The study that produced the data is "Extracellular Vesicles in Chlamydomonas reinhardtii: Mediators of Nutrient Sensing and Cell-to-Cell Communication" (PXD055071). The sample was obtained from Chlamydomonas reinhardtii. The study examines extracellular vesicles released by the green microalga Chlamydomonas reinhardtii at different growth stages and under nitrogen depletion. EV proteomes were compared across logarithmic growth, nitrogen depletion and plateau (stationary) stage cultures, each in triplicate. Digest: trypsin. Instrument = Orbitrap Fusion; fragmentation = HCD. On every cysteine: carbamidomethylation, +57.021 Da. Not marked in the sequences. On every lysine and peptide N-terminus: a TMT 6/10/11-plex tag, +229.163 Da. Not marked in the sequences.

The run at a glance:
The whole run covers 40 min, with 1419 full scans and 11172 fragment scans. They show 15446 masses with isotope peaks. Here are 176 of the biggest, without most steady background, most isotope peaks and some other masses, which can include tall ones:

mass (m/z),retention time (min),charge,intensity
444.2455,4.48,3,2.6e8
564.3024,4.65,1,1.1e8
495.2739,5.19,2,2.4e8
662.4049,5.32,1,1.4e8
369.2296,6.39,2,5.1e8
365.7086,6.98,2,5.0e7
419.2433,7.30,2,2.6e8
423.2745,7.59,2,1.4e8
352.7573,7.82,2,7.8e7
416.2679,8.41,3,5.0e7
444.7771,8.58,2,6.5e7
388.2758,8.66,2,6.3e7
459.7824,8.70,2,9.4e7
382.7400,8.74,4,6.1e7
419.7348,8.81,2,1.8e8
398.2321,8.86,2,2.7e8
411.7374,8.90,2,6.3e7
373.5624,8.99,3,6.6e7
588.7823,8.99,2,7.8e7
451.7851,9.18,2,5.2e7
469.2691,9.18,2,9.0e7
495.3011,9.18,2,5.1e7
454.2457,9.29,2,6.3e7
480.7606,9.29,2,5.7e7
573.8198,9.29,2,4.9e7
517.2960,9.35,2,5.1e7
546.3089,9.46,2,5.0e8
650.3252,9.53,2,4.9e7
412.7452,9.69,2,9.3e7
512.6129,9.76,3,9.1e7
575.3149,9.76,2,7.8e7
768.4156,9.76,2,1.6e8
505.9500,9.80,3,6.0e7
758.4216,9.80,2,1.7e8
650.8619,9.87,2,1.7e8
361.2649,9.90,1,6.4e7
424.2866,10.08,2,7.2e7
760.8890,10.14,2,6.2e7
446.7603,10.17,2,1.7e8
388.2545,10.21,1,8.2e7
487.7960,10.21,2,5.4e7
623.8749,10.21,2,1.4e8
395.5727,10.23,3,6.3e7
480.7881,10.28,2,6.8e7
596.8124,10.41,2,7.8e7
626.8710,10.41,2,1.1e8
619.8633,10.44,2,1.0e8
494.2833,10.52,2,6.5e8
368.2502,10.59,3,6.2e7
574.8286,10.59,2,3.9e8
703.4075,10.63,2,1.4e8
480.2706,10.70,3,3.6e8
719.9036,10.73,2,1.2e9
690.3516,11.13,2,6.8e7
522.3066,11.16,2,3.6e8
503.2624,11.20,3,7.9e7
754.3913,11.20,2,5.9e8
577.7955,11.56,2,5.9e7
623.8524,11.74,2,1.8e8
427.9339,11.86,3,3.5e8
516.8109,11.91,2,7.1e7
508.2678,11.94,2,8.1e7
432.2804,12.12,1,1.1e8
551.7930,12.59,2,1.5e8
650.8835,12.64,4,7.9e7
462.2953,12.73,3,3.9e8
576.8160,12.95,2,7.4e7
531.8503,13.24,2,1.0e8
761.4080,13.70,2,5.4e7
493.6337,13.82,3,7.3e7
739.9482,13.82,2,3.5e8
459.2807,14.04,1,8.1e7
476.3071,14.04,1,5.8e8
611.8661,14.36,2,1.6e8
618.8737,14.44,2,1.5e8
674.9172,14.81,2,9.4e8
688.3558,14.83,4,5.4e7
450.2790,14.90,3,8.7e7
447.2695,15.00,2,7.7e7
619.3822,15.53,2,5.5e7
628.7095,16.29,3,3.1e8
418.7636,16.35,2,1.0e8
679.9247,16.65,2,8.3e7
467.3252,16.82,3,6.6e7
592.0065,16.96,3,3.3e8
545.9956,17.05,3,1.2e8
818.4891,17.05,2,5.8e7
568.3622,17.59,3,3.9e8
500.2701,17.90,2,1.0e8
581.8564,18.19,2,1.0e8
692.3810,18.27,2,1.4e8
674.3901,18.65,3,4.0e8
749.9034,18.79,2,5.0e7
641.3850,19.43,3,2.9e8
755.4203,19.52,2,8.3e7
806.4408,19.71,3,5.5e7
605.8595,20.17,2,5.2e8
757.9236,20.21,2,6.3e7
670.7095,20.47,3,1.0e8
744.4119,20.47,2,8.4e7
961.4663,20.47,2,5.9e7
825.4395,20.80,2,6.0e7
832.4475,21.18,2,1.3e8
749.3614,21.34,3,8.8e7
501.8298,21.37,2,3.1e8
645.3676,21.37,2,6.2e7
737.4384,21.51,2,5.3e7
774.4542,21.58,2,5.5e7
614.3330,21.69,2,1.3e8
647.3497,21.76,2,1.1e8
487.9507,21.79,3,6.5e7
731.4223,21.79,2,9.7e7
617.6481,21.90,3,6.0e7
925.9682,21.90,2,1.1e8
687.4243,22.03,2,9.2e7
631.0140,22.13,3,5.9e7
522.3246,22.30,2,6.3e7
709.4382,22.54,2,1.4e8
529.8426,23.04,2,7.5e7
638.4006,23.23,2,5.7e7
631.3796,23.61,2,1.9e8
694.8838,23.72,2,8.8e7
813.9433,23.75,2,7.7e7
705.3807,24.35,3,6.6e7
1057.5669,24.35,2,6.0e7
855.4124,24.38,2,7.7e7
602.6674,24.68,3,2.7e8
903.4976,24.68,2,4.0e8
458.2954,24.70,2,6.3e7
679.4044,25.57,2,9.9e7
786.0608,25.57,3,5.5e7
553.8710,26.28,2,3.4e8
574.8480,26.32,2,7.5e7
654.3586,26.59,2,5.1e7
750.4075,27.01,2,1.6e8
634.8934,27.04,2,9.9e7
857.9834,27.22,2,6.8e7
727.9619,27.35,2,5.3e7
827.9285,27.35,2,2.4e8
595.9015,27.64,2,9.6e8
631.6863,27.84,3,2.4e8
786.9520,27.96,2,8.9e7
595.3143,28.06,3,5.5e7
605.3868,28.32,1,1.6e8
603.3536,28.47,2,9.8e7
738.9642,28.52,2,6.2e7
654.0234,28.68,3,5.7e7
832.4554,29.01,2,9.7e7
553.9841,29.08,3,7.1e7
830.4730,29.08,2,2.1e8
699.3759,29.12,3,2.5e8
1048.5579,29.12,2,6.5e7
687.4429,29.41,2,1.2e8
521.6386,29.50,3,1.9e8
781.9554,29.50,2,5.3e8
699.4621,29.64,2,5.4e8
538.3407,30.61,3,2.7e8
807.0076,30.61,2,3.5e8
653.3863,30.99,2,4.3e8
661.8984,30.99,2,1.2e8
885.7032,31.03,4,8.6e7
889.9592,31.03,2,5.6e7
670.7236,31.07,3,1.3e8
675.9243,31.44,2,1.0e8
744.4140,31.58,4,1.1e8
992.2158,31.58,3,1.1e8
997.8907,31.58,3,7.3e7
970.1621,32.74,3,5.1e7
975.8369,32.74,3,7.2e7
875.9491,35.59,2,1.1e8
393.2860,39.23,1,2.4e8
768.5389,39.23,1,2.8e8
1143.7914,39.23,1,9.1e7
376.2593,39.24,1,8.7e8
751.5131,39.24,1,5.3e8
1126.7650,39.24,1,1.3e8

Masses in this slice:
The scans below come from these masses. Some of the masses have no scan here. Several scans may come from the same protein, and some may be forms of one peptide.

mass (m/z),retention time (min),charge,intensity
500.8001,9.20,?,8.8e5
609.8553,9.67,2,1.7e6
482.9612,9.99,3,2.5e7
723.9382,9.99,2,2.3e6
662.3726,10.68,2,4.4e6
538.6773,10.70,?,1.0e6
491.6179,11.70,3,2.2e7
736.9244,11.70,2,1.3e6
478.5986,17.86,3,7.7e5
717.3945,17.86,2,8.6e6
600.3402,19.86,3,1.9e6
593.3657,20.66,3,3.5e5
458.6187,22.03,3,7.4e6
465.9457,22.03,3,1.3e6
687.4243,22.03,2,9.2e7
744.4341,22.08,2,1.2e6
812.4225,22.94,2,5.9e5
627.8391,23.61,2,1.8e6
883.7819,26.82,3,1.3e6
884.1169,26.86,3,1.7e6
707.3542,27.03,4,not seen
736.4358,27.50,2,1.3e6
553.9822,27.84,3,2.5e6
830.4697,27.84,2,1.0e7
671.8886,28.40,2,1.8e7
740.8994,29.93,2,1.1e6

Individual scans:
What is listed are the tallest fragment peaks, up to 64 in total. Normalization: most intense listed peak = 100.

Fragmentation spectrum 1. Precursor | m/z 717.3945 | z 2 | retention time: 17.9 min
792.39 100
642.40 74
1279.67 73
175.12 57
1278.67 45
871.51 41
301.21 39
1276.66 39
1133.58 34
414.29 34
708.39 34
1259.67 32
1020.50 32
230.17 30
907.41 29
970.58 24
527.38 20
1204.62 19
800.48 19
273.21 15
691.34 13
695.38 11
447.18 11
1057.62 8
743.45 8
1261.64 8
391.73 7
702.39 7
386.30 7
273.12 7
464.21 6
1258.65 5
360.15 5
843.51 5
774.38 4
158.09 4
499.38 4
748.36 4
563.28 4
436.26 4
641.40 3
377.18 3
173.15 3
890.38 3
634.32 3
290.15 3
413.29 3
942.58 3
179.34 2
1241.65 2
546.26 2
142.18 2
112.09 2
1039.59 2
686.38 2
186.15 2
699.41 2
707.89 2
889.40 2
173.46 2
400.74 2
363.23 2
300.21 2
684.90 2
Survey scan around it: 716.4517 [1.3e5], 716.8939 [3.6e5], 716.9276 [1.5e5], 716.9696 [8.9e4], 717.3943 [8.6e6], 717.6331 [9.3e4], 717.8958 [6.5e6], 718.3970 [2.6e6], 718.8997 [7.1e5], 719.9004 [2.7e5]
Matched peaks:
175.12	y1
290.15	y2
377.18	y3
464.21	y4
563.28	y5
634.32	y6
691.34	y7
792.39	y8
907.41	y9
1020.50	y10
1133.58	y11
301.21	b1
414.29	b2
527.38	b3
642.40	b4
743.45	b5
800.48	b6
871.51	b7
970.58	b8
1057.62	b9
1259.67	b11
158.09	y1-NH3
273.12	y2-NH3
360.15	y3-NH3
447.18	y4-NH3
546.26	y5-NH3
774.38	y8-H2O
889.40	y9-H2O
890.38	y9-NH3
1039.59	b9-H2O
273.21	a1
386.30	a2
499.38	a3
942.58	a8
708.39	precursor-H2O^2+
112.09	immonium R-NH3
230.17	cleaved tag
Possible peptides:
1) ALLDTGAVSSDR [confident]
Source protein: 5-methyltetrahydropteroyltriglutamate--homocysteine S-methyltransferase (CHLRE_03g180750v5, A8JH37)

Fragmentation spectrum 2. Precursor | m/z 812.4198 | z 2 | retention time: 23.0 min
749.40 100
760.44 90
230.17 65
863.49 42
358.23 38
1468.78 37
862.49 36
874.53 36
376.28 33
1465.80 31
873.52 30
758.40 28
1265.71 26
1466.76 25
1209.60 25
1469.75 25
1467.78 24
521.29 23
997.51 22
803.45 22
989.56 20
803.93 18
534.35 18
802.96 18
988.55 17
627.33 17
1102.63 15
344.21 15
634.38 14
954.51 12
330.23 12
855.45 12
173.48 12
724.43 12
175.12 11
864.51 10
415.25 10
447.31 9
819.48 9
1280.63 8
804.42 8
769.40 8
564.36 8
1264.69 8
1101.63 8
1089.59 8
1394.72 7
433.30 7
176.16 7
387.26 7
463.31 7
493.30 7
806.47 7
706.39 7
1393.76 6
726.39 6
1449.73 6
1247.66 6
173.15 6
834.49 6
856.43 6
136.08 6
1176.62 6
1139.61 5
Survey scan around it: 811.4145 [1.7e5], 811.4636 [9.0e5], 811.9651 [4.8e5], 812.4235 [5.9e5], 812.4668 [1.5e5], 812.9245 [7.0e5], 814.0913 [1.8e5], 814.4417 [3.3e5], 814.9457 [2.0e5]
Matched peaks:
175.12	y1
769.40	y6
997.51	y8
1209.60	y10
1280.63	y11
344.21	b1
415.25	b2
627.33	b4
726.39	b5
855.45	b6
954.51	b7
1449.73	b11
387.26	a2
136.08	immonium Y
230.17	cleaved tag
Possible peptides:
1) NAPDVEVYNFAR [probable]
Source protein: Uncharacterized protein (CHLRE_09g393469v5, A0A2K3DED0)
Looks chimeric with: QYLDIPESAK, charge 2, m/z 811.46; its peaks: y1 376.28, y2 447.31, b2 521.29, y3 534.35, b3 634.38, b4 749.40, y5 760.44, b5 862.49, y6 873.52, y7 988.55, y8 1101.63, y9 1264.69

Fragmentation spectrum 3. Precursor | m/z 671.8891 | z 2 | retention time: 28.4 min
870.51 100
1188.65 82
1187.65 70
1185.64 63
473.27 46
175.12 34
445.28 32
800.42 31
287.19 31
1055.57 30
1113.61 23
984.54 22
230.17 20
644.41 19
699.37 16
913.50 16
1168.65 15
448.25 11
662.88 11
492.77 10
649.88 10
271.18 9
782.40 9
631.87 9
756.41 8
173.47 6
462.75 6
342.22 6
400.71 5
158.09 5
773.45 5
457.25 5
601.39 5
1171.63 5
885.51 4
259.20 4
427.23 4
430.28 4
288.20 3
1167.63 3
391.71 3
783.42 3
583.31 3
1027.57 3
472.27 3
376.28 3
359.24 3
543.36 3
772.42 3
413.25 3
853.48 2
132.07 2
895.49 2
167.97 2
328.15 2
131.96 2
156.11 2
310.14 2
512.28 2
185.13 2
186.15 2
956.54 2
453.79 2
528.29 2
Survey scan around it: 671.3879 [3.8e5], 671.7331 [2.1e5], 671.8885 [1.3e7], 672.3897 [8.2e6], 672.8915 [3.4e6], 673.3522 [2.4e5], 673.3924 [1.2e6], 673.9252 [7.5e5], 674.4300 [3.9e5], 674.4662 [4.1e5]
Matched peaks:
175.12	y1
288.20	y2
359.24	y3
430.28	y4
543.36	y5
644.41	y6
773.45	y7
870.51	y8
287.19	b1
473.27	b2
699.37	b4
800.42	b5
913.50	b6
984.54	b7
1055.57	b8
1168.65	b9
158.09	y1-NH3
271.18	y2-NH3
342.22	y3-NH3
413.25	y4-NH3
853.48	y8-NH3
782.40	b5-H2O
895.49	b6-H2O
259.20	a1
445.28	a2
772.42	a5
885.51	a6
956.54	a7
1027.57	a8
662.88	precursor-H2O^2+
185.13	IA internal
310.14	PET-H2O internal
328.15	PET internal
583.31	PETIAA internal
230.17	cleaved tag
Possible peptides:
1) GWPETIAALR [confident]
Source protein: 5-methyltetrahydropteroyltriglutamate--homocysteine S-methyltransferase (CHLRE_03g180750v5, A8JH37)

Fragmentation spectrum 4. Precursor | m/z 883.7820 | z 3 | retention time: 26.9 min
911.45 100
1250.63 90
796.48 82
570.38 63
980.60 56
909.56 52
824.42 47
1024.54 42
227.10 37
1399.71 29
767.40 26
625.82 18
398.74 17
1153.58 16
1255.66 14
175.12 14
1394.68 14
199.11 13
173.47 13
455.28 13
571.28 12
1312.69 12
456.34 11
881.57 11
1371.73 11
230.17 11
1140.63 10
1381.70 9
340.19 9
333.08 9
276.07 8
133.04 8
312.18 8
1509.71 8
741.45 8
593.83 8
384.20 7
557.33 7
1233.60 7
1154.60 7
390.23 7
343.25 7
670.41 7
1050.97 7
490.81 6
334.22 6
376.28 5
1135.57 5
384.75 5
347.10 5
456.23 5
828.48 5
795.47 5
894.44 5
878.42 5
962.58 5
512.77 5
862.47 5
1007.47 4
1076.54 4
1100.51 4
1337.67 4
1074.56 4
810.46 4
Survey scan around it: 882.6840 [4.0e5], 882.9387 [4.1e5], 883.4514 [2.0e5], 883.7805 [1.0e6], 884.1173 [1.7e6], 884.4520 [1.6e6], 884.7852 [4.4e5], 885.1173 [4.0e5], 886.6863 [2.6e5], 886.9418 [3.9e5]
Matched peaks:
175.12	y1
312.18	y2
571.28	y4
767.40	y6
384.20	y6^2+
824.42	y7
911.45	y8
456.23	y8^2+
1024.54	y9
512.77	y9^2+
1153.58	y10
1250.63	y11
625.82	y11^2+
1337.67	y12
1394.68	y13
1509.71	y14
343.25	b1
456.34	b2
570.38	b3
796.48	b5
909.56	b6
980.60	b7
1140.63	b8
1255.66	b9
1312.69	b10
1399.71	b11
1135.57	y10-H2O
1233.60	y11-NH3
962.58	b7-H2O
1381.70	b11-H2O
881.57	a6
199.11	PE-CO internal
227.10	PE internal
276.07	CD internal
333.08	CDG internal
340.19	PEL internal
347.10	ACD internal
133.04	immonium C(cam)
230.17	cleaved tag
Possible peptides:
1) LLNPELACDGSPEISGPVCVHR [confident]
Source protein: LysM domain-containing protein (CHLRE_03g175351v5, A0A2K3DXD5)

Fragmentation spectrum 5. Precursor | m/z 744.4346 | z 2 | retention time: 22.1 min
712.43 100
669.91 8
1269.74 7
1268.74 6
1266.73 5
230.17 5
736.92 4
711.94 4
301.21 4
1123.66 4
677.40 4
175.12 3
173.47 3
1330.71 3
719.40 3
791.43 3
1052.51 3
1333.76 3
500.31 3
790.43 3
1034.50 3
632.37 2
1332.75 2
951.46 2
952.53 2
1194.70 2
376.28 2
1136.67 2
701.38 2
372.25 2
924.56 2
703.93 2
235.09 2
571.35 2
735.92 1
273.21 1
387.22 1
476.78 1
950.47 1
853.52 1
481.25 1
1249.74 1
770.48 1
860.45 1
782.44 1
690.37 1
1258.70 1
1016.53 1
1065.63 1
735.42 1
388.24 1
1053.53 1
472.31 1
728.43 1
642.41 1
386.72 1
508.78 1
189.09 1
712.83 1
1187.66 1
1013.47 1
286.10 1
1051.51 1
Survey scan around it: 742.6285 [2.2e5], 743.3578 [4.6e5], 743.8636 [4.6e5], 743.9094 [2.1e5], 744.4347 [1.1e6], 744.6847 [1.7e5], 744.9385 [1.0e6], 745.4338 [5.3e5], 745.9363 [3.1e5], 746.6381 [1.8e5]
Matched peaks:
175.12	y1
770.48	y7
1187.66	y11
301.21	b1
372.25	b2
500.31	b3
571.35	b4
1016.53	b8
853.52	y8-CH4SO
1123.66	y11-CH4SO
782.44	b6-CH4SO
1065.63	b9-CH4SO
1136.67	b10-CH4SO
273.21	a1
472.31	a3
712.43	precursor-CH4SO^2+
735.42	precursor-H2O^2+
735.92	precursor-NH3^2+
230.17	cleaved tag
Possible peptides:
1) AAQAM[+15.9949]QLGLALR [probable]
Source protein: 5-methyltetrahydropteroyltriglutamate--homocysteine S-methyltransferase (CHLRE_03g180750v5, A8JH37)

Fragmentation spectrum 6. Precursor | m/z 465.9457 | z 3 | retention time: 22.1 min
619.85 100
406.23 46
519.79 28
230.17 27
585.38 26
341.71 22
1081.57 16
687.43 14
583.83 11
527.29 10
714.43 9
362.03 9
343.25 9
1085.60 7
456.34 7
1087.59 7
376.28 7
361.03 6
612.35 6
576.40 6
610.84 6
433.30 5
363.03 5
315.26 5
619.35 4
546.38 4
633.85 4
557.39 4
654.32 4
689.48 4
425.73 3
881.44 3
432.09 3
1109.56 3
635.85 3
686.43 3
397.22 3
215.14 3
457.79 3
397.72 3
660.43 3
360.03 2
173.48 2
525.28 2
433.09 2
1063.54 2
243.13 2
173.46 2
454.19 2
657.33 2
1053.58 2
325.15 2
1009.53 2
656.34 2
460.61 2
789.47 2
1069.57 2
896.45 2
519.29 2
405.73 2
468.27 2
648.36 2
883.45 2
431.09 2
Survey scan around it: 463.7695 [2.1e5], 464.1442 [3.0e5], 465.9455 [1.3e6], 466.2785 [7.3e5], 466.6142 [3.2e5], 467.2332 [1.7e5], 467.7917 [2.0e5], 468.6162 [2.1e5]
Matched peaks:
376.28	y1
433.30	y2
546.38	y3
660.43	y4
406.23	y5^2+
1053.58	y7
527.29	y7^2+
343.25	b1
456.34	b2
585.38	b3
397.22	y5-H2O^2+
397.72	y5-NH3^2+
315.26	a1
557.39	a3
230.17	cleaved tag
Possible peptides:
1) IIEENLGK, carrying a sodium ion in place of a proton (+21.982 Da) at an undetermined site [probable]
Source protein: 60S ribosomal protein L7 (CHLRE_12g537800v5, A0A2K3D598)

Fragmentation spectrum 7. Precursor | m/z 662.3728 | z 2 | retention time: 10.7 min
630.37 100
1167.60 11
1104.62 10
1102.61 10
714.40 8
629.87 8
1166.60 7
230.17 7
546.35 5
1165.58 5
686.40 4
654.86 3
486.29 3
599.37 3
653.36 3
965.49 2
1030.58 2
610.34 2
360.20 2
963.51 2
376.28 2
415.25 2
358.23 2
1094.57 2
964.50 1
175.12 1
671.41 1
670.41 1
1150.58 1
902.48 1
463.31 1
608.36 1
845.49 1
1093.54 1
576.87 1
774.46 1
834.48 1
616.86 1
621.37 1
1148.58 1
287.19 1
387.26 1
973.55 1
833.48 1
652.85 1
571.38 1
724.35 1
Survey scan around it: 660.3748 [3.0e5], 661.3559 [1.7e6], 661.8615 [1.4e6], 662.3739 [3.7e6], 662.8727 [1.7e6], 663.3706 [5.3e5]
Matched peaks:
376.28	y1
463.31	y2
610.34	y3
287.19	b1
415.25	b3
486.29	b4
599.37	b5
714.40	b6
546.35	y3-CH4SO
774.46	y5-CH4SO
845.49	y6-CH4SO
963.51	y7-NH3
973.55	y8-CH4SO
387.26	a3
571.38	a5
686.40	a6
630.37	precursor-CH4SO^2+
230.17	cleaved tag
Possible peptides:
1) GGAALDM[+15.9949]SK [probable]
Source protein: 5-methyltetrahydropteroyltriglutamate--homocysteine S-methyltransferase (CHLRE_03g180750v5, A8JH37)

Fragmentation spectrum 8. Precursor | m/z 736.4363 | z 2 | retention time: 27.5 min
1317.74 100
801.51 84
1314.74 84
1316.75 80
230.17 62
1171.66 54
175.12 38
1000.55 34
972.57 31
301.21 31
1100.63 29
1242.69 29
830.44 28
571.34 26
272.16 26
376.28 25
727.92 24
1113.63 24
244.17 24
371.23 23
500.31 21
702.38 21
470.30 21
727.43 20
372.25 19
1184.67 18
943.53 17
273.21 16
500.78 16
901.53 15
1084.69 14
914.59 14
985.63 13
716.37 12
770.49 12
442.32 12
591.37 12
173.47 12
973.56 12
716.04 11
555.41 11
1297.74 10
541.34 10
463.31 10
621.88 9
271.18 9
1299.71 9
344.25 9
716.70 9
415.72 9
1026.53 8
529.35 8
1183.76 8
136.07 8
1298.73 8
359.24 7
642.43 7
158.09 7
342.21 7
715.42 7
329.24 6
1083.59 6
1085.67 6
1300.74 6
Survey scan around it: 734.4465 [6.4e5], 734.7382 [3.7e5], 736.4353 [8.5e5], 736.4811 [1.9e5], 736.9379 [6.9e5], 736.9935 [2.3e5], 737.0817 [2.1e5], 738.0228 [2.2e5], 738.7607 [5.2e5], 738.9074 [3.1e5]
Relative to scan 5, the neutral mass is about 16.00 Da lighter. The peaks in common include scan 5's b1, b2, b3, b4, y1 and y7. Moved by the same mass: that scan's b8 to 1000.55, y11 to 1171.66.
Matched peaks:
175.12	y1
359.24	y3
529.35	y5
642.43	y6
770.49	y7
901.53	y8
972.57	y9
1100.63	y10
1171.66	y11
301.21	b1
372.25	b2
500.31	b3
571.34	b4
702.38	b5
830.44	b6
943.53	b7
1000.55	b8
1113.63	b9
1184.67	b10
1297.74	b11
158.09	y1-NH3
271.18	y2-NH3
342.21	y3-NH3
273.21	a1
344.25	a2
727.43	precursor-H2O^2+
727.92	precursor-NH3^2+
230.17	cleaved tag
Possible peptides:
1) AAQAMQLGLALR [confident]
Source protein: 5-methyltetrahydropteroyltriglutamate--homocysteine S-methyltransferase (CHLRE_03g180750v5, A8JH37)

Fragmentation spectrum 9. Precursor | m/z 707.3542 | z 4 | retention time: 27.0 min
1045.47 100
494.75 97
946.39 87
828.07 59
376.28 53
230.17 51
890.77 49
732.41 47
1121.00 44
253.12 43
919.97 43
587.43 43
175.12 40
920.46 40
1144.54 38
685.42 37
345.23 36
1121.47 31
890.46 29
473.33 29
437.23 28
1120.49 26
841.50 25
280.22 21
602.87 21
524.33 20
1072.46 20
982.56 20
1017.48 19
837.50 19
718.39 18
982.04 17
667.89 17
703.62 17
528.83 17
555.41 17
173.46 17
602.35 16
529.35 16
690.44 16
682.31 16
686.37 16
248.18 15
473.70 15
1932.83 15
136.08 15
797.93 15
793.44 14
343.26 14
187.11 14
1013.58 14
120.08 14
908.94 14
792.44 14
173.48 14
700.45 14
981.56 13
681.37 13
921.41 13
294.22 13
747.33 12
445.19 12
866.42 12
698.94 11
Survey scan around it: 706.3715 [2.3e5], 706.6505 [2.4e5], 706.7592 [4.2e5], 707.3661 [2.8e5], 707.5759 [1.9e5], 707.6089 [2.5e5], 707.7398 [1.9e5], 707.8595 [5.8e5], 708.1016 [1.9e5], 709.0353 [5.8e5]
Matched peaks:
175.12	y1
345.23	y3
437.23	y8^2+
494.75	y9^2+
682.31	y12^2+
1120.49	y20^2+
747.33	y20^3+
587.43	b1
294.22	b1^2+
528.83	b6^2+
667.89	b8^2+
732.41	b9^2+
797.93	b10^2+
919.97	b12^2+
828.07	b18^3+
120.08	immonium F
230.17	cleaved tag
1121.00	y20^2+ 13C
Possible peptides:
1) KPPGFAFMEMEDDRDAADAVR [confident]
Source protein: Uncharacterized protein (CHLRE_09g408200v5, A8J4I2)

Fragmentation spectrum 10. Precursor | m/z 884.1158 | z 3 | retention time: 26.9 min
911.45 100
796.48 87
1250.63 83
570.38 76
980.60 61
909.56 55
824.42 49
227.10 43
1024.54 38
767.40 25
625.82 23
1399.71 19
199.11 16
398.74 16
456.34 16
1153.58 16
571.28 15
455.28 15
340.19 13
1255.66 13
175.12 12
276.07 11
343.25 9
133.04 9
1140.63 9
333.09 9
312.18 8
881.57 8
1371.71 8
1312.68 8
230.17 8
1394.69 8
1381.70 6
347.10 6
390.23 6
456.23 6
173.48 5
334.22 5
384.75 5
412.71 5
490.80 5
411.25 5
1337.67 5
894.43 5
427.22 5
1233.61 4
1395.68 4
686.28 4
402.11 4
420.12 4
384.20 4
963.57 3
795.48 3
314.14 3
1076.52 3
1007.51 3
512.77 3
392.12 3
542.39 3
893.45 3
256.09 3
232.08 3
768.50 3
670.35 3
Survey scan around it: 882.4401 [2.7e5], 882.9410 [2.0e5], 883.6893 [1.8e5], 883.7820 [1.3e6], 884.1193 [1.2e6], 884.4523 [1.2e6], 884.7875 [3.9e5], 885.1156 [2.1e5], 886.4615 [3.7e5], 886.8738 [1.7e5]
Matched peaks:
175.12	y1
312.18	y2
411.25	y3
571.28	y4
670.35	y5
767.40	y6
384.20	y6^2+
824.42	y7
412.71	y7^2+
911.45	y8
456.23	y8^2+
1024.54	y9
512.77	y9^2+
1153.58	y10
1250.63	y11
625.82	y11^2+
1337.67	y12
1394.69	y13
343.25	b1
456.34	b2
570.38	b3
796.48	b5
909.56	b6
980.60	b7
1140.63	b8
1255.66	b9
1312.68	b10
1399.71	b11
893.45	y8-H2O
894.43	y8-NH3
1007.51	y9-NH3
1233.61	y11-NH3
963.57	b7-NH3
1381.70	b11-H2O
542.39	a3
881.57	a6
1371.71	a11
199.11	PE-CO internal
227.10	PE internal
232.08	AC internal
276.07	CD internal
314.14	SPE internal
333.09	CDG internal
340.19	PEL internal
347.10	ACD internal
420.12	CDGS internal
427.22	SPEI internal
686.28	PELACD internal
133.04	immonium C(cam)
230.17	cleaved tag
Possible peptides:
1) LLNPELACDGSPEISGPVCVHR as its M+1 isotope [confident]
Source protein: LysM domain-containing protein (CHLRE_03g175351v5, A0A2K3DXD5)

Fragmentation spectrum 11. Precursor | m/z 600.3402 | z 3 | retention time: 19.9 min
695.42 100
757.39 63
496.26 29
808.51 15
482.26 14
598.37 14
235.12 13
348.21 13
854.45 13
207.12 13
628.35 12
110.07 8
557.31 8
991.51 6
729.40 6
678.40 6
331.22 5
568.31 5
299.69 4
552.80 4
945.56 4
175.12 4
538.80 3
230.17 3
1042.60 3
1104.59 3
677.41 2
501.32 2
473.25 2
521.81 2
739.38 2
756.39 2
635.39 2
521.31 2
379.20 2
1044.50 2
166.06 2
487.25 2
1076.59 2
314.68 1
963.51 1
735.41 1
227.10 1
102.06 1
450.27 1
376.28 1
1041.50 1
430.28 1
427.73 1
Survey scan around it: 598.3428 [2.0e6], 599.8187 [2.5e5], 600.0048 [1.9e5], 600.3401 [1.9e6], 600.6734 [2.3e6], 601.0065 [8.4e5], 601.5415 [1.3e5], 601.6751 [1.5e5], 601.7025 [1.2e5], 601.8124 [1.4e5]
Matched peaks:
175.12	y1
430.28	y4
501.32	y5
598.37	y6
299.69	y6^2+
695.42	y7
348.21	y7^2+
808.51	y8
945.56	y9
521.81	y10^2+
331.22	b1
557.31	b3
628.35	b4
757.39	b5
854.45	b6
991.51	b7
496.26	b7^2+
1104.59	b8
552.80	b8^2+
678.40	y7-NH3
739.38	b5-H2O
487.25	b7-H2O^2+
729.40	a5
963.51	a7
1076.59	a8
207.12	PH-CO internal
227.10	PE internal
235.12	PH internal
450.27	PPALA internal
521.31	PPALAA internal
102.06	immonium E
110.07	immonium H
230.17	cleaved tag
Possible peptides:
1) TPEAEPHLPPALAAR [confident]
Source protein: 5-methyltetrahydropteroyltriglutamate--homocysteine S-methyltransferase (CHLRE_03g180750v5, A8JH37)

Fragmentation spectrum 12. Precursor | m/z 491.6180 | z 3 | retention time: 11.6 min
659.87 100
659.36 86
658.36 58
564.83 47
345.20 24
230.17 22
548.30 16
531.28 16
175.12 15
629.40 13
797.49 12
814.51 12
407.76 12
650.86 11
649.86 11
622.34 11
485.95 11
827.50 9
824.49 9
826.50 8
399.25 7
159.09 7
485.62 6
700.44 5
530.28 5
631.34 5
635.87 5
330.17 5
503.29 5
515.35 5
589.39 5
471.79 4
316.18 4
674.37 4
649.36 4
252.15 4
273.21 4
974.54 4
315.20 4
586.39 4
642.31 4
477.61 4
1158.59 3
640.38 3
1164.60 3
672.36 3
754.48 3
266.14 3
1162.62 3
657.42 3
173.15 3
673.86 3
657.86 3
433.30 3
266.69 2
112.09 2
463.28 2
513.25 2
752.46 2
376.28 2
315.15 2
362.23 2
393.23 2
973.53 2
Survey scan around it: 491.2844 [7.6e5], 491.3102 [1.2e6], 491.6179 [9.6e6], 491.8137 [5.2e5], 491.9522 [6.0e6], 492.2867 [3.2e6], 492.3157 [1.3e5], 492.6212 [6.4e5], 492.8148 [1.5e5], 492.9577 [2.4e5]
Matched peaks:
175.12	y1
266.69	y2^2+
814.51	y5
407.76	y5^2+
471.79	y6^2+
564.83	y7^2+
345.20	b1
531.28	b2
515.35	y2-NH3
629.40	y3-NH3
315.20	y3-NH3^2+
700.44	y4-NH3
797.49	y5-NH3
399.25	y5-NH3^2+
463.28	y6-NH3^2+
642.31	b3-NH3
503.29	a2
631.34	a3
485.62	precursor-H2O^3+
485.95	precursor-NH3^3+
112.09	immonium R-NH3
159.09	immonium W
230.17	cleaved tag
Possible peptides:
1) DWQPANKR [confident]
Source protein: Ribulose bisphosphate carboxylase small subunit, chloroplastic 2 (RBCS2, P08475)

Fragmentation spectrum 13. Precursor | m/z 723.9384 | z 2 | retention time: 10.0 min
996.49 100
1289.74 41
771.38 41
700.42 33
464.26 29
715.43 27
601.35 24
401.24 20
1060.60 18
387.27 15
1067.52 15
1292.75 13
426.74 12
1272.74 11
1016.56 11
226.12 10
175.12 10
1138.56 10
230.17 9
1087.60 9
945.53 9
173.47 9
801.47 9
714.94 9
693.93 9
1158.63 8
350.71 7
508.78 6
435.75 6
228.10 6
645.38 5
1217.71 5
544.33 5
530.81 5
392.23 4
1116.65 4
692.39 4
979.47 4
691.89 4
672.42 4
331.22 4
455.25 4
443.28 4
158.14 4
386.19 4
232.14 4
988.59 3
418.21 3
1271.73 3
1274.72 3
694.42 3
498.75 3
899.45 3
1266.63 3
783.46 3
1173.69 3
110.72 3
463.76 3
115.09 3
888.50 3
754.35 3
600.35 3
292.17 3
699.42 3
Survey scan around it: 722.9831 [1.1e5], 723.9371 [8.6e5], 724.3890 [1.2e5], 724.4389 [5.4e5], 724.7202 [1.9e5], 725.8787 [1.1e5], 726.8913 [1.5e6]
Matched peaks:
175.12	y1
387.27	y3
988.59	y6
1116.65	y7
331.22	b1
1060.60	b5
530.81	b5^2+
1173.69	b6
1272.74	b7
714.94	precursor-H2O^2+
715.43	precursor-NH3^2+
230.17	cleaved tag
Possible peptides:
1) TQEKDIVR [probable]
Source protein: 60S ribosomal protein L7 (CHLRE_12g537800v5, A0A2K3D598)

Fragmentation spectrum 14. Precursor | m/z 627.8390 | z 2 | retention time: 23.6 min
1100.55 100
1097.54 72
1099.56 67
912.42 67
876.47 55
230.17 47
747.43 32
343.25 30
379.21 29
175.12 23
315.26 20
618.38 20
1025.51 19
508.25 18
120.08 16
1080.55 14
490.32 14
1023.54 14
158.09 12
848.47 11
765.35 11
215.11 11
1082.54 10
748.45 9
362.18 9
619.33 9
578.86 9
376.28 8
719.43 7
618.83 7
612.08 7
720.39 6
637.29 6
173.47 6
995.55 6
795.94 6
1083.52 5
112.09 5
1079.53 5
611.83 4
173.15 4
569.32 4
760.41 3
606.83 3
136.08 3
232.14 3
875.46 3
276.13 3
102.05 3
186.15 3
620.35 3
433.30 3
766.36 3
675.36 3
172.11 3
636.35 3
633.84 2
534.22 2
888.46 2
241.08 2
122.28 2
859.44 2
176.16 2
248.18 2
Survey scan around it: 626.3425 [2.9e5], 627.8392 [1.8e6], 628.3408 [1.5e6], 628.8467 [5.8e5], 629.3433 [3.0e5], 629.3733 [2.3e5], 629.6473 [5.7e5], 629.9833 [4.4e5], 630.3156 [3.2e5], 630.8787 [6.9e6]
Matched peaks:
175.12	y1
232.14	y2
379.21	y3
508.25	y4
637.29	y5
765.35	y6
912.42	y7
343.25	b1
490.32	b2
618.38	b3
747.43	b4
876.47	b5
1023.54	b6
1080.55	b7
158.09	y1-NH3
215.11	y2-NH3
362.18	y3-NH3
859.44	b5-NH3
315.26	a1
719.43	a4
848.47	a5
995.55	a6
618.83	precursor-H2O^2+
276.13	FQ internal
534.22	FQEE internal
102.05	immonium E
112.09	immonium R-NH3
120.08	immonium F
230.17	cleaved tag
619.33	precursor-H2O^2+ 13C
Possible peptides:
1) IFQEEFGR [confident]
Source protein: Eukaryotic translation initiation factor 3 subunit I (CHLRE_03g194400v5, A8IWL4)

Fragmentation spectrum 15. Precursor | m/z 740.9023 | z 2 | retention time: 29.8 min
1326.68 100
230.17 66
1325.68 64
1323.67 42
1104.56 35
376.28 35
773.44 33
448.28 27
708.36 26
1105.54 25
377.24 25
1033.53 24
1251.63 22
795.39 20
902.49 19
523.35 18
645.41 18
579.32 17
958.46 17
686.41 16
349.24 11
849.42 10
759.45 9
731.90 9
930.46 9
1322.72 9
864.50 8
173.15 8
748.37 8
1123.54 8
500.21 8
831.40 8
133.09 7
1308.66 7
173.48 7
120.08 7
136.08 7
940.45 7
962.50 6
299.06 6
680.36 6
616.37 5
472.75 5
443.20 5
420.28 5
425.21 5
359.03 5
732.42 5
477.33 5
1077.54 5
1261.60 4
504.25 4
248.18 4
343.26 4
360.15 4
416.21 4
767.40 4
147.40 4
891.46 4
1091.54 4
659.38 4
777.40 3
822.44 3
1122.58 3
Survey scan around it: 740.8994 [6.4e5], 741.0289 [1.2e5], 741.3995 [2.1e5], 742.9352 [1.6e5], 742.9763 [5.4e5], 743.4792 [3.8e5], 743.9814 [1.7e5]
Matched peaks:
376.28	y1
523.35	y2
686.41	y3
773.44	y4
902.49	y5
1033.53	y6
1104.56	y7
377.24	b1
448.28	b2
579.32	b3
708.36	b4
795.39	b5
958.46	b6
940.45	b6-H2O
349.24	a1
420.28	a2
680.36	a4
767.40	a5
930.46	a6
731.90	precursor-H2O^2+
120.08	immonium F
136.08	immonium Y
230.17	cleaved tag
Possible peptides:
1) FAMESYFK [confident]
Source protein: 5-methyltetrahydropteroyltriglutamate--homocysteine S-methyltransferase (CHLRE_03g180750v5, A8JH37)

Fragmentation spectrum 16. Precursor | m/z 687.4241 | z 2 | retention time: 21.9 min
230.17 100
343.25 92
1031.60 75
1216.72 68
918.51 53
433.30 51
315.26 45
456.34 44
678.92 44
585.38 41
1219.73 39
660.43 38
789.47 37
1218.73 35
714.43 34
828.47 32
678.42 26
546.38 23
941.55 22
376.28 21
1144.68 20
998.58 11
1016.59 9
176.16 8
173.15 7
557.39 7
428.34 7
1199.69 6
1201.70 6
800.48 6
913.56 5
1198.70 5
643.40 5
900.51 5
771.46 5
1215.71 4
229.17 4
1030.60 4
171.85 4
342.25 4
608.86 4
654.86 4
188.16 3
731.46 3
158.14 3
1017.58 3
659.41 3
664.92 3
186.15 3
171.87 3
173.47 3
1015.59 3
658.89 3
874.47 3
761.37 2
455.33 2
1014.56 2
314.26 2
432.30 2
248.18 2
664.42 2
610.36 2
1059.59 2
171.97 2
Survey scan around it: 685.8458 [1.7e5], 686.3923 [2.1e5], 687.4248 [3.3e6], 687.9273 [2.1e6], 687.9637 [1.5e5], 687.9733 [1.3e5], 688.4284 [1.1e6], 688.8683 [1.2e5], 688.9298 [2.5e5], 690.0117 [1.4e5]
Against scan 6, the neutral mass is about 21.98 Da lighter. Shared peaks include that scan's b1, b2, b3, y1, y2, y3 and y4. Moved by the same mass: scan 6's y7 to 1031.60.
Matched peaks:
376.28	y1
433.30	y2
546.38	y3
660.43	y4
789.47	y5
918.51	y6
1031.60	y7
343.25	b1
456.34	b2
585.38	b3
714.43	b4
828.47	b5
941.55	b6
998.58	b7
643.40	y4-NH3
771.46	y5-H2O
900.51	y6-H2O
1014.56	y7-NH3
315.26	a1
428.34	a2
557.39	a3
800.48	a5
913.56	a6
678.42	precursor-H2O^2+
678.92	precursor-NH3^2+
230.17	cleaved tag
Possible peptides:
1) IIEENLGK [confident]
Source protein: 60S ribosomal protein L7 (CHLRE_12g537800v5, A0A2K3D598)

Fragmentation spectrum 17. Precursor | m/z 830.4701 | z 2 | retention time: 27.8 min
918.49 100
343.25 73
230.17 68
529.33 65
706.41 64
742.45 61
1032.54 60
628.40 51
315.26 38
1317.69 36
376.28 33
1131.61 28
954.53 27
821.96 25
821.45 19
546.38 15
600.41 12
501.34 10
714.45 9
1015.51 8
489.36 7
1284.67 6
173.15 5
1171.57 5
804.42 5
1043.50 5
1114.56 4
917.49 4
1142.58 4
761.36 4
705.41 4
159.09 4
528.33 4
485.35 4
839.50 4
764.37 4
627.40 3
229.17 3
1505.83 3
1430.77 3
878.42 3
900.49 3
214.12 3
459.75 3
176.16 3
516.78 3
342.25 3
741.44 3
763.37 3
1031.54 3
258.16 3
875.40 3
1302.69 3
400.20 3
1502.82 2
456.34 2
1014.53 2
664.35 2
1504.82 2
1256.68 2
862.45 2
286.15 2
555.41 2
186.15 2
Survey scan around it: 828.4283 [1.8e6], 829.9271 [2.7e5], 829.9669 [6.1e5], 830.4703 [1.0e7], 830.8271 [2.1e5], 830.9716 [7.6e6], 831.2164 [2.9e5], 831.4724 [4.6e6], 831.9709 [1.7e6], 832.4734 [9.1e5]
Matched peaks:
376.28	y1
489.36	y2
546.38	y3
706.41	y4
918.49	y6
459.75	y6^2+
1032.54	y7
516.78	y7^2+
1131.61	y8
1317.69	y9
343.25	b1
529.33	b2
628.40	b3
742.45	b4
839.50	b5
954.53	b6
1114.56	b7
1171.57	b8
1284.67	b9
804.42	y5-NH3
900.49	y6-H2O
1014.53	y7-H2O
1015.51	y7-NH3
315.26	a1
501.34	a2
600.41	a3
714.45	a4
821.96	precursor-NH3^2+
214.12	VN internal
258.16	WV-CO internal
286.15	WV internal
400.20	WVN internal
159.09	immonium W
230.17	cleaved tag
Possible peptides:
1) IWVNPDCGLK [confident]
Source protein: 5-methyltetrahydropteroyltriglutamate--homocysteine S-methyltransferase (CHLRE_03g180750v5, A8JH37)

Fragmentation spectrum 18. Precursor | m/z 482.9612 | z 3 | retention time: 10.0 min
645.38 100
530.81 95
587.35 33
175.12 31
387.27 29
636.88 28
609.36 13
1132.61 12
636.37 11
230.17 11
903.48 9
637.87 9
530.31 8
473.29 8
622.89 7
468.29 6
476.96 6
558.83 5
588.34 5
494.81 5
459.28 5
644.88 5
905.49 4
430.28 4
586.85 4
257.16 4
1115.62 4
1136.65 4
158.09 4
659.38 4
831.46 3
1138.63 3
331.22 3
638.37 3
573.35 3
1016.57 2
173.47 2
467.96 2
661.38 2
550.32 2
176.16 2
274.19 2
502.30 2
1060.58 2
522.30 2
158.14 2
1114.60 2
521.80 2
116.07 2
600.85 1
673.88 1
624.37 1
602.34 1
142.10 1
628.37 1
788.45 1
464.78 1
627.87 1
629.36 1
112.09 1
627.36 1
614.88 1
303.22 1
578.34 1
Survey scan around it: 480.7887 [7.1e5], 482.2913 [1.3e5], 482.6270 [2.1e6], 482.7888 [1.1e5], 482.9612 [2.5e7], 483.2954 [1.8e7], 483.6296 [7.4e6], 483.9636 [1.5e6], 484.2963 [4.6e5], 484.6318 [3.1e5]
The same neutral mass as scan 13, in a different charge state and at about the same time. The peaks in common include that scan's b1, b5^2+, y1 and y3.
Matched peaks:
175.12	y1
274.19	y2
387.27	y3
502.30	y4
430.28	y5^2+
494.81	y6^2+
558.83	y7^2+
331.22	b1
459.28	b2
473.29	b4^2+
530.81	b5^2+
587.35	b6^2+
636.88	b7^2+
158.09	y1-NH3
257.16	y2-NH3
550.32	y7-NH3^2+
464.78	b4-NH3^2+
521.80	b5-H2O^2+
522.30	b5-NH3^2+
578.34	b6-H2O^2+
627.87	b7-H2O^2+
628.37	b7-NH3^2+
303.22	a1
476.96	precursor-H2O^3+
602.34	EKD internal
112.09	immonium R-NH3
230.17	cleaved tag
Possible peptides:
1) TQEKDIVR [confident]
Source protein: 60S ribosomal protein L7 (CHLRE_12g537800v5, A0A2K3D598)

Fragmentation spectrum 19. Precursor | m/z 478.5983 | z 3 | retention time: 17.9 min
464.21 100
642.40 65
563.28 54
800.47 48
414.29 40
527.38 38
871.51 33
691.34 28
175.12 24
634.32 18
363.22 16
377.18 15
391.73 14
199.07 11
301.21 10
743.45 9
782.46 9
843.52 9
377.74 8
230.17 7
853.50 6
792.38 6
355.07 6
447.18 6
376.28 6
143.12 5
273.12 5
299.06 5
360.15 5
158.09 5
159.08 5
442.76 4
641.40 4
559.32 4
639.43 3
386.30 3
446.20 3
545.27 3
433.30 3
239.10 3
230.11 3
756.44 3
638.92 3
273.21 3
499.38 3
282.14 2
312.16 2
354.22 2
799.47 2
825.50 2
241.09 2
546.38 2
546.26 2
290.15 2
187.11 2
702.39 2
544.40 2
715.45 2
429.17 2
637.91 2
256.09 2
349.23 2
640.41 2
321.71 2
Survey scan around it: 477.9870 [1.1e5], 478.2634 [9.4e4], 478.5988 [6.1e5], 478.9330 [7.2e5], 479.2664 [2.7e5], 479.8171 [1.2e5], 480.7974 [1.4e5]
The same neutral mass as scan 1, at another charge and at about the same time. Recurring here: that scan's y1, y2, y3, y4, y5, y6, y7 and y8.
Matched peaks:
175.12	y1
290.15	y2
377.18	y3
464.21	y4
563.28	y5
282.14	y5^2+
634.32	y6
691.34	y7
792.38	y8
301.21	b1
414.29	b2
527.38	b3
642.40	b4
743.45	b5
800.47	b6
871.51	b7
158.09	y1-NH3
273.12	y2-NH3
360.15	y3-NH3
446.20	y4-H2O
447.18	y4-NH3
545.27	y5-H2O
546.26	y5-NH3
782.46	b6-H2O
853.50	b7-H2O
273.21	a1
386.30	a2
499.38	a3
715.45	a5
843.52	a7
159.08	TG internal
187.11	VS internal
230.11	TGA internal
230.17	cleaved tag
Possible peptides:
1) ALLDTGAVSSDR [confident]
Source protein: 5-methyltetrahydropteroyltriglutamate--homocysteine S-methyltransferase (CHLRE_03g180750v5, A8JH37)

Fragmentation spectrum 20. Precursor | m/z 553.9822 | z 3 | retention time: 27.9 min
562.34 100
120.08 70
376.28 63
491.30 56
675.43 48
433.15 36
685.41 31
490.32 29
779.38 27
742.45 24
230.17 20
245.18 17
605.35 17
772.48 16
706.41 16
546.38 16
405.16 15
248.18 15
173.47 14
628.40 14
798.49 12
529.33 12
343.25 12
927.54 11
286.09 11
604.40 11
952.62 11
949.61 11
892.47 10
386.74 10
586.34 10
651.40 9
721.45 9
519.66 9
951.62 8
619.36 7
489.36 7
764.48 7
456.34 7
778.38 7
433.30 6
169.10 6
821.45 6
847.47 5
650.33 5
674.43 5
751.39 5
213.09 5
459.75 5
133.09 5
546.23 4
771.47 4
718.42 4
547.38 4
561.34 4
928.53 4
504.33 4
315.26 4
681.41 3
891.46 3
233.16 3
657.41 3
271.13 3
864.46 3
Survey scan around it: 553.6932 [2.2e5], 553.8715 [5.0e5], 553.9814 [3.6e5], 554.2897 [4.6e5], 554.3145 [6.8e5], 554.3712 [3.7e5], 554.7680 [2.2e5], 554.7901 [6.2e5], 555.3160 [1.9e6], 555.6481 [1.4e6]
The same neutral mass as scan 17, at another charge and at about the same time. Shared peaks include that scan's b2, b3, b4, y1, y2, y3, y4 and y6^2+.
Matched peaks:
376.28	y1
489.36	y2
245.18	y2^2+
546.38	y3
706.41	y4
821.45	y5
459.75	y6^2+
343.25	b1
529.33	b2
628.40	b3
742.45	b4
650.33	y9-H2O^2+
315.26	a1
230.17	cleaved tag
Possible peptides:
1) IWVNPDCGLK [confident]
Source protein: 5-methyltetrahydropteroyltriglutamate--homocysteine S-methyltransferase (CHLRE_03g180750v5, A8JH37)

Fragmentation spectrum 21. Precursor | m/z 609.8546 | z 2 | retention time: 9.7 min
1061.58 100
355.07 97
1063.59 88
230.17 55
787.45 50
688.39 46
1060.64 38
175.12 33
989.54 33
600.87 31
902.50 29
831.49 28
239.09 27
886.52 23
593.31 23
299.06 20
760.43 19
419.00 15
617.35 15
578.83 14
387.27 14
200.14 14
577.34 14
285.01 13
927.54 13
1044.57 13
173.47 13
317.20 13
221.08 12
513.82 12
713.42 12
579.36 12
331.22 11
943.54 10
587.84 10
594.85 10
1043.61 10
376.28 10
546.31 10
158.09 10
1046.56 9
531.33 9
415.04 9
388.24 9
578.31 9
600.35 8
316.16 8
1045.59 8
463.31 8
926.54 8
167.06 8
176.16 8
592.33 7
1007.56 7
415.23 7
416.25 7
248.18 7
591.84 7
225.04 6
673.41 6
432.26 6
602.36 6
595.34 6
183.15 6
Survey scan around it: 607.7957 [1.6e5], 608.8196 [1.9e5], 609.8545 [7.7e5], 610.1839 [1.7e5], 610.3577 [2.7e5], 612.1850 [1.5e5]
Matched peaks:
175.12	y1
432.26	y4
531.33	y5
602.36	y6
673.41	y7
760.43	y8
902.50	y10
317.20	b1
388.24	b2
546.31	b4
617.35	b5
688.39	b6
787.45	b7
886.52	b8
943.54	b9
158.09	y1-NH3
316.16	y3-NH3
415.23	y4-NH3
230.17	cleaved tag
Possible peptides:
1) SAASAAVVGTR [confident]
Source protein: Guanylate cyclase domain-containing protein (CHLRE_03g156850v5, A0A2K3DW30)

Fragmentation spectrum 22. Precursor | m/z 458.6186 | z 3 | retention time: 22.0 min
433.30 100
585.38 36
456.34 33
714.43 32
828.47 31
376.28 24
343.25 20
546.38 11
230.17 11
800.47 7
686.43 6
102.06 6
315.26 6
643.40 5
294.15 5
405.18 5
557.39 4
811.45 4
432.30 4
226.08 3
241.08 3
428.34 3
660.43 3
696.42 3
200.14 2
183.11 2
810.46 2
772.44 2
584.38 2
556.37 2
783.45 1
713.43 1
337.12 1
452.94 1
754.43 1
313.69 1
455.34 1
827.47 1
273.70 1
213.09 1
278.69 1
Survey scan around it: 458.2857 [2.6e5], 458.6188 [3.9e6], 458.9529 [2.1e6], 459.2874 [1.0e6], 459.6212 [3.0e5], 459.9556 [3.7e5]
Same neutral mass as scan 16, in a different charge state and at about the same time. Shared peaks include that scan's b2, b3, b4, b5, y1, y2, y3 and y4.
Matched peaks:
376.28	y1
433.30	y2
546.38	y3
273.70	y3^2+
660.43	y4
343.25	b1
456.34	b2
585.38	b3
714.43	b4
828.47	b5
643.40	y4-NH3
772.44	y5-NH3
696.42	b4-H2O
810.46	b5-H2O
811.45	b5-NH3
315.26	a1
428.34	a2
557.39	a3
686.43	a4
800.47	a5
452.94	precursor-NH3^3+
102.06	immonium E
230.17	cleaved tag
Possible peptides:
1) IIEENLGK [confident]
Source protein: 60S ribosomal protein L7 (CHLRE_12g537800v5, A0A2K3D598)

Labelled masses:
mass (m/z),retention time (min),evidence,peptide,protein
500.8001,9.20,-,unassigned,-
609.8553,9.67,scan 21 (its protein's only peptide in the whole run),SAASAAVVGTR,Guanylate cyclase domain-containing protein (A0A2K3DW30) (rests on one peptide)
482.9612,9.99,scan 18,TQEKDIVR,60S ribosomal protein L7 (A0A2K3D598)
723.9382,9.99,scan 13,TQEKDIVR,60S ribosomal protein L7 (A0A2K3D598)
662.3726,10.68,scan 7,GGAALDM[+15.9949]SK,5-methyltetrahydropteroyltriglutamate--homocysteine S-methyltransferase (A8JH37)
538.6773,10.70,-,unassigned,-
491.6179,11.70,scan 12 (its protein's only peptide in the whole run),DWQPANKR,RBCS2 (rests on one peptide)
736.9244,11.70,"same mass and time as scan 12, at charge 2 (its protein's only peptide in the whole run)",DWQPANKR,RBCS2 (rests on one peptide)
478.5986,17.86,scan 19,ALLDTGAVSSDR,5-methyltetrahydropteroyltriglutamate--homocysteine S-methyltransferase (A8JH37)
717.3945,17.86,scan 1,ALLDTGAVSSDR,5-methyltetrahydropteroyltriglutamate--homocysteine S-methyltransferase (A8JH37)
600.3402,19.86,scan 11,TPEAEPHLPPALAAR,5-methyltetrahydropteroyltriglutamate--homocysteine S-methyltransferase (A8JH37)
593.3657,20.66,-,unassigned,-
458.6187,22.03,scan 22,IIEENLGK,60S ribosomal protein L7 (A0A2K3D598)
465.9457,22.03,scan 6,IIEENLGK with a sodium ion in place of a proton (+21.982 Da); the site is not settled,60S ribosomal protein L7 (A0A2K3D598)
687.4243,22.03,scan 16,IIEENLGK,60S ribosomal protein L7 (A0A2K3D598)
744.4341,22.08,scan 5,AAQAM[+15.9949]QLGLALR,5-methyltetrahydropteroyltriglutamate--homocysteine S-methyltransferase (A8JH37)
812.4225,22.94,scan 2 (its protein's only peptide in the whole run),NAPDVEVYNFAR,Uncharacterized protein (A0A2K3DED0) (rests on one peptide)
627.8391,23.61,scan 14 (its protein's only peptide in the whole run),IFQEEFGR,Eukaryotic translation initiation factor 3 subunit I (A8IWL4) (rests on one peptide)
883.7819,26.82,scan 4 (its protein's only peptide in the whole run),LLNPELACDGSPEISGPVCVHR,LysM domain-containing protein (A0A2K3DXD5) (rests on one peptide)
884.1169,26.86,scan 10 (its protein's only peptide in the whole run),LLNPELACDGSPEISGPVCVHR as its M+1 isotope,LysM domain-containing protein (A0A2K3DXD5) (rests on one peptide)
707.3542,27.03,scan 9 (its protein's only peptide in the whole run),KPPGFAFMEMEDDRDAADAVR,Uncharacterized protein (A8J4I2) (rests on one peptide)
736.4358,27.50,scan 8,AAQAMQLGLALR,5-methyltetrahydropteroyltriglutamate--homocysteine S-methyltransferase (A8JH37)
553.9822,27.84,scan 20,IWVNPDCGLK,5-methyltetrahydropteroyltriglutamate--homocysteine S-methyltransferase (A8JH37)
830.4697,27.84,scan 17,IWVNPDCGLK,5-methyltetrahydropteroyltriglutamate--homocysteine S-methyltransferase (A8JH37)
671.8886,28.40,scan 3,GWPETIAALR,5-methyltetrahydropteroyltriglutamate--homocysteine S-methyltransferase (A8JH37)
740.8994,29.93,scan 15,FAMESYFK,5-methyltetrahydropteroyltriglutamate--homocysteine S-methyltransferase (A8JH37)

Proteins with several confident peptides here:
- Scans 1, 3, 5, 7, 8, 11, 15, 17, 19 and 20: 7 peptides of 5-methyltetrahydropteroyltriglutamate--homocysteine S-methyltransferase (CHLRE_03g180750v5, A8JH37). These scans cover residues 23-30, 100-108, 319-330, 355-369, 590-601, 743-752 and 755-764 of its 815 residues.
- Scans 6, 13, 16, 18 and 22: 2 peptides of 60S ribosomal protein L7 (CHLRE_12g537800v5, A0A2K3D598). These scans cover residues 54-61 and 165-172 of its 239 residues.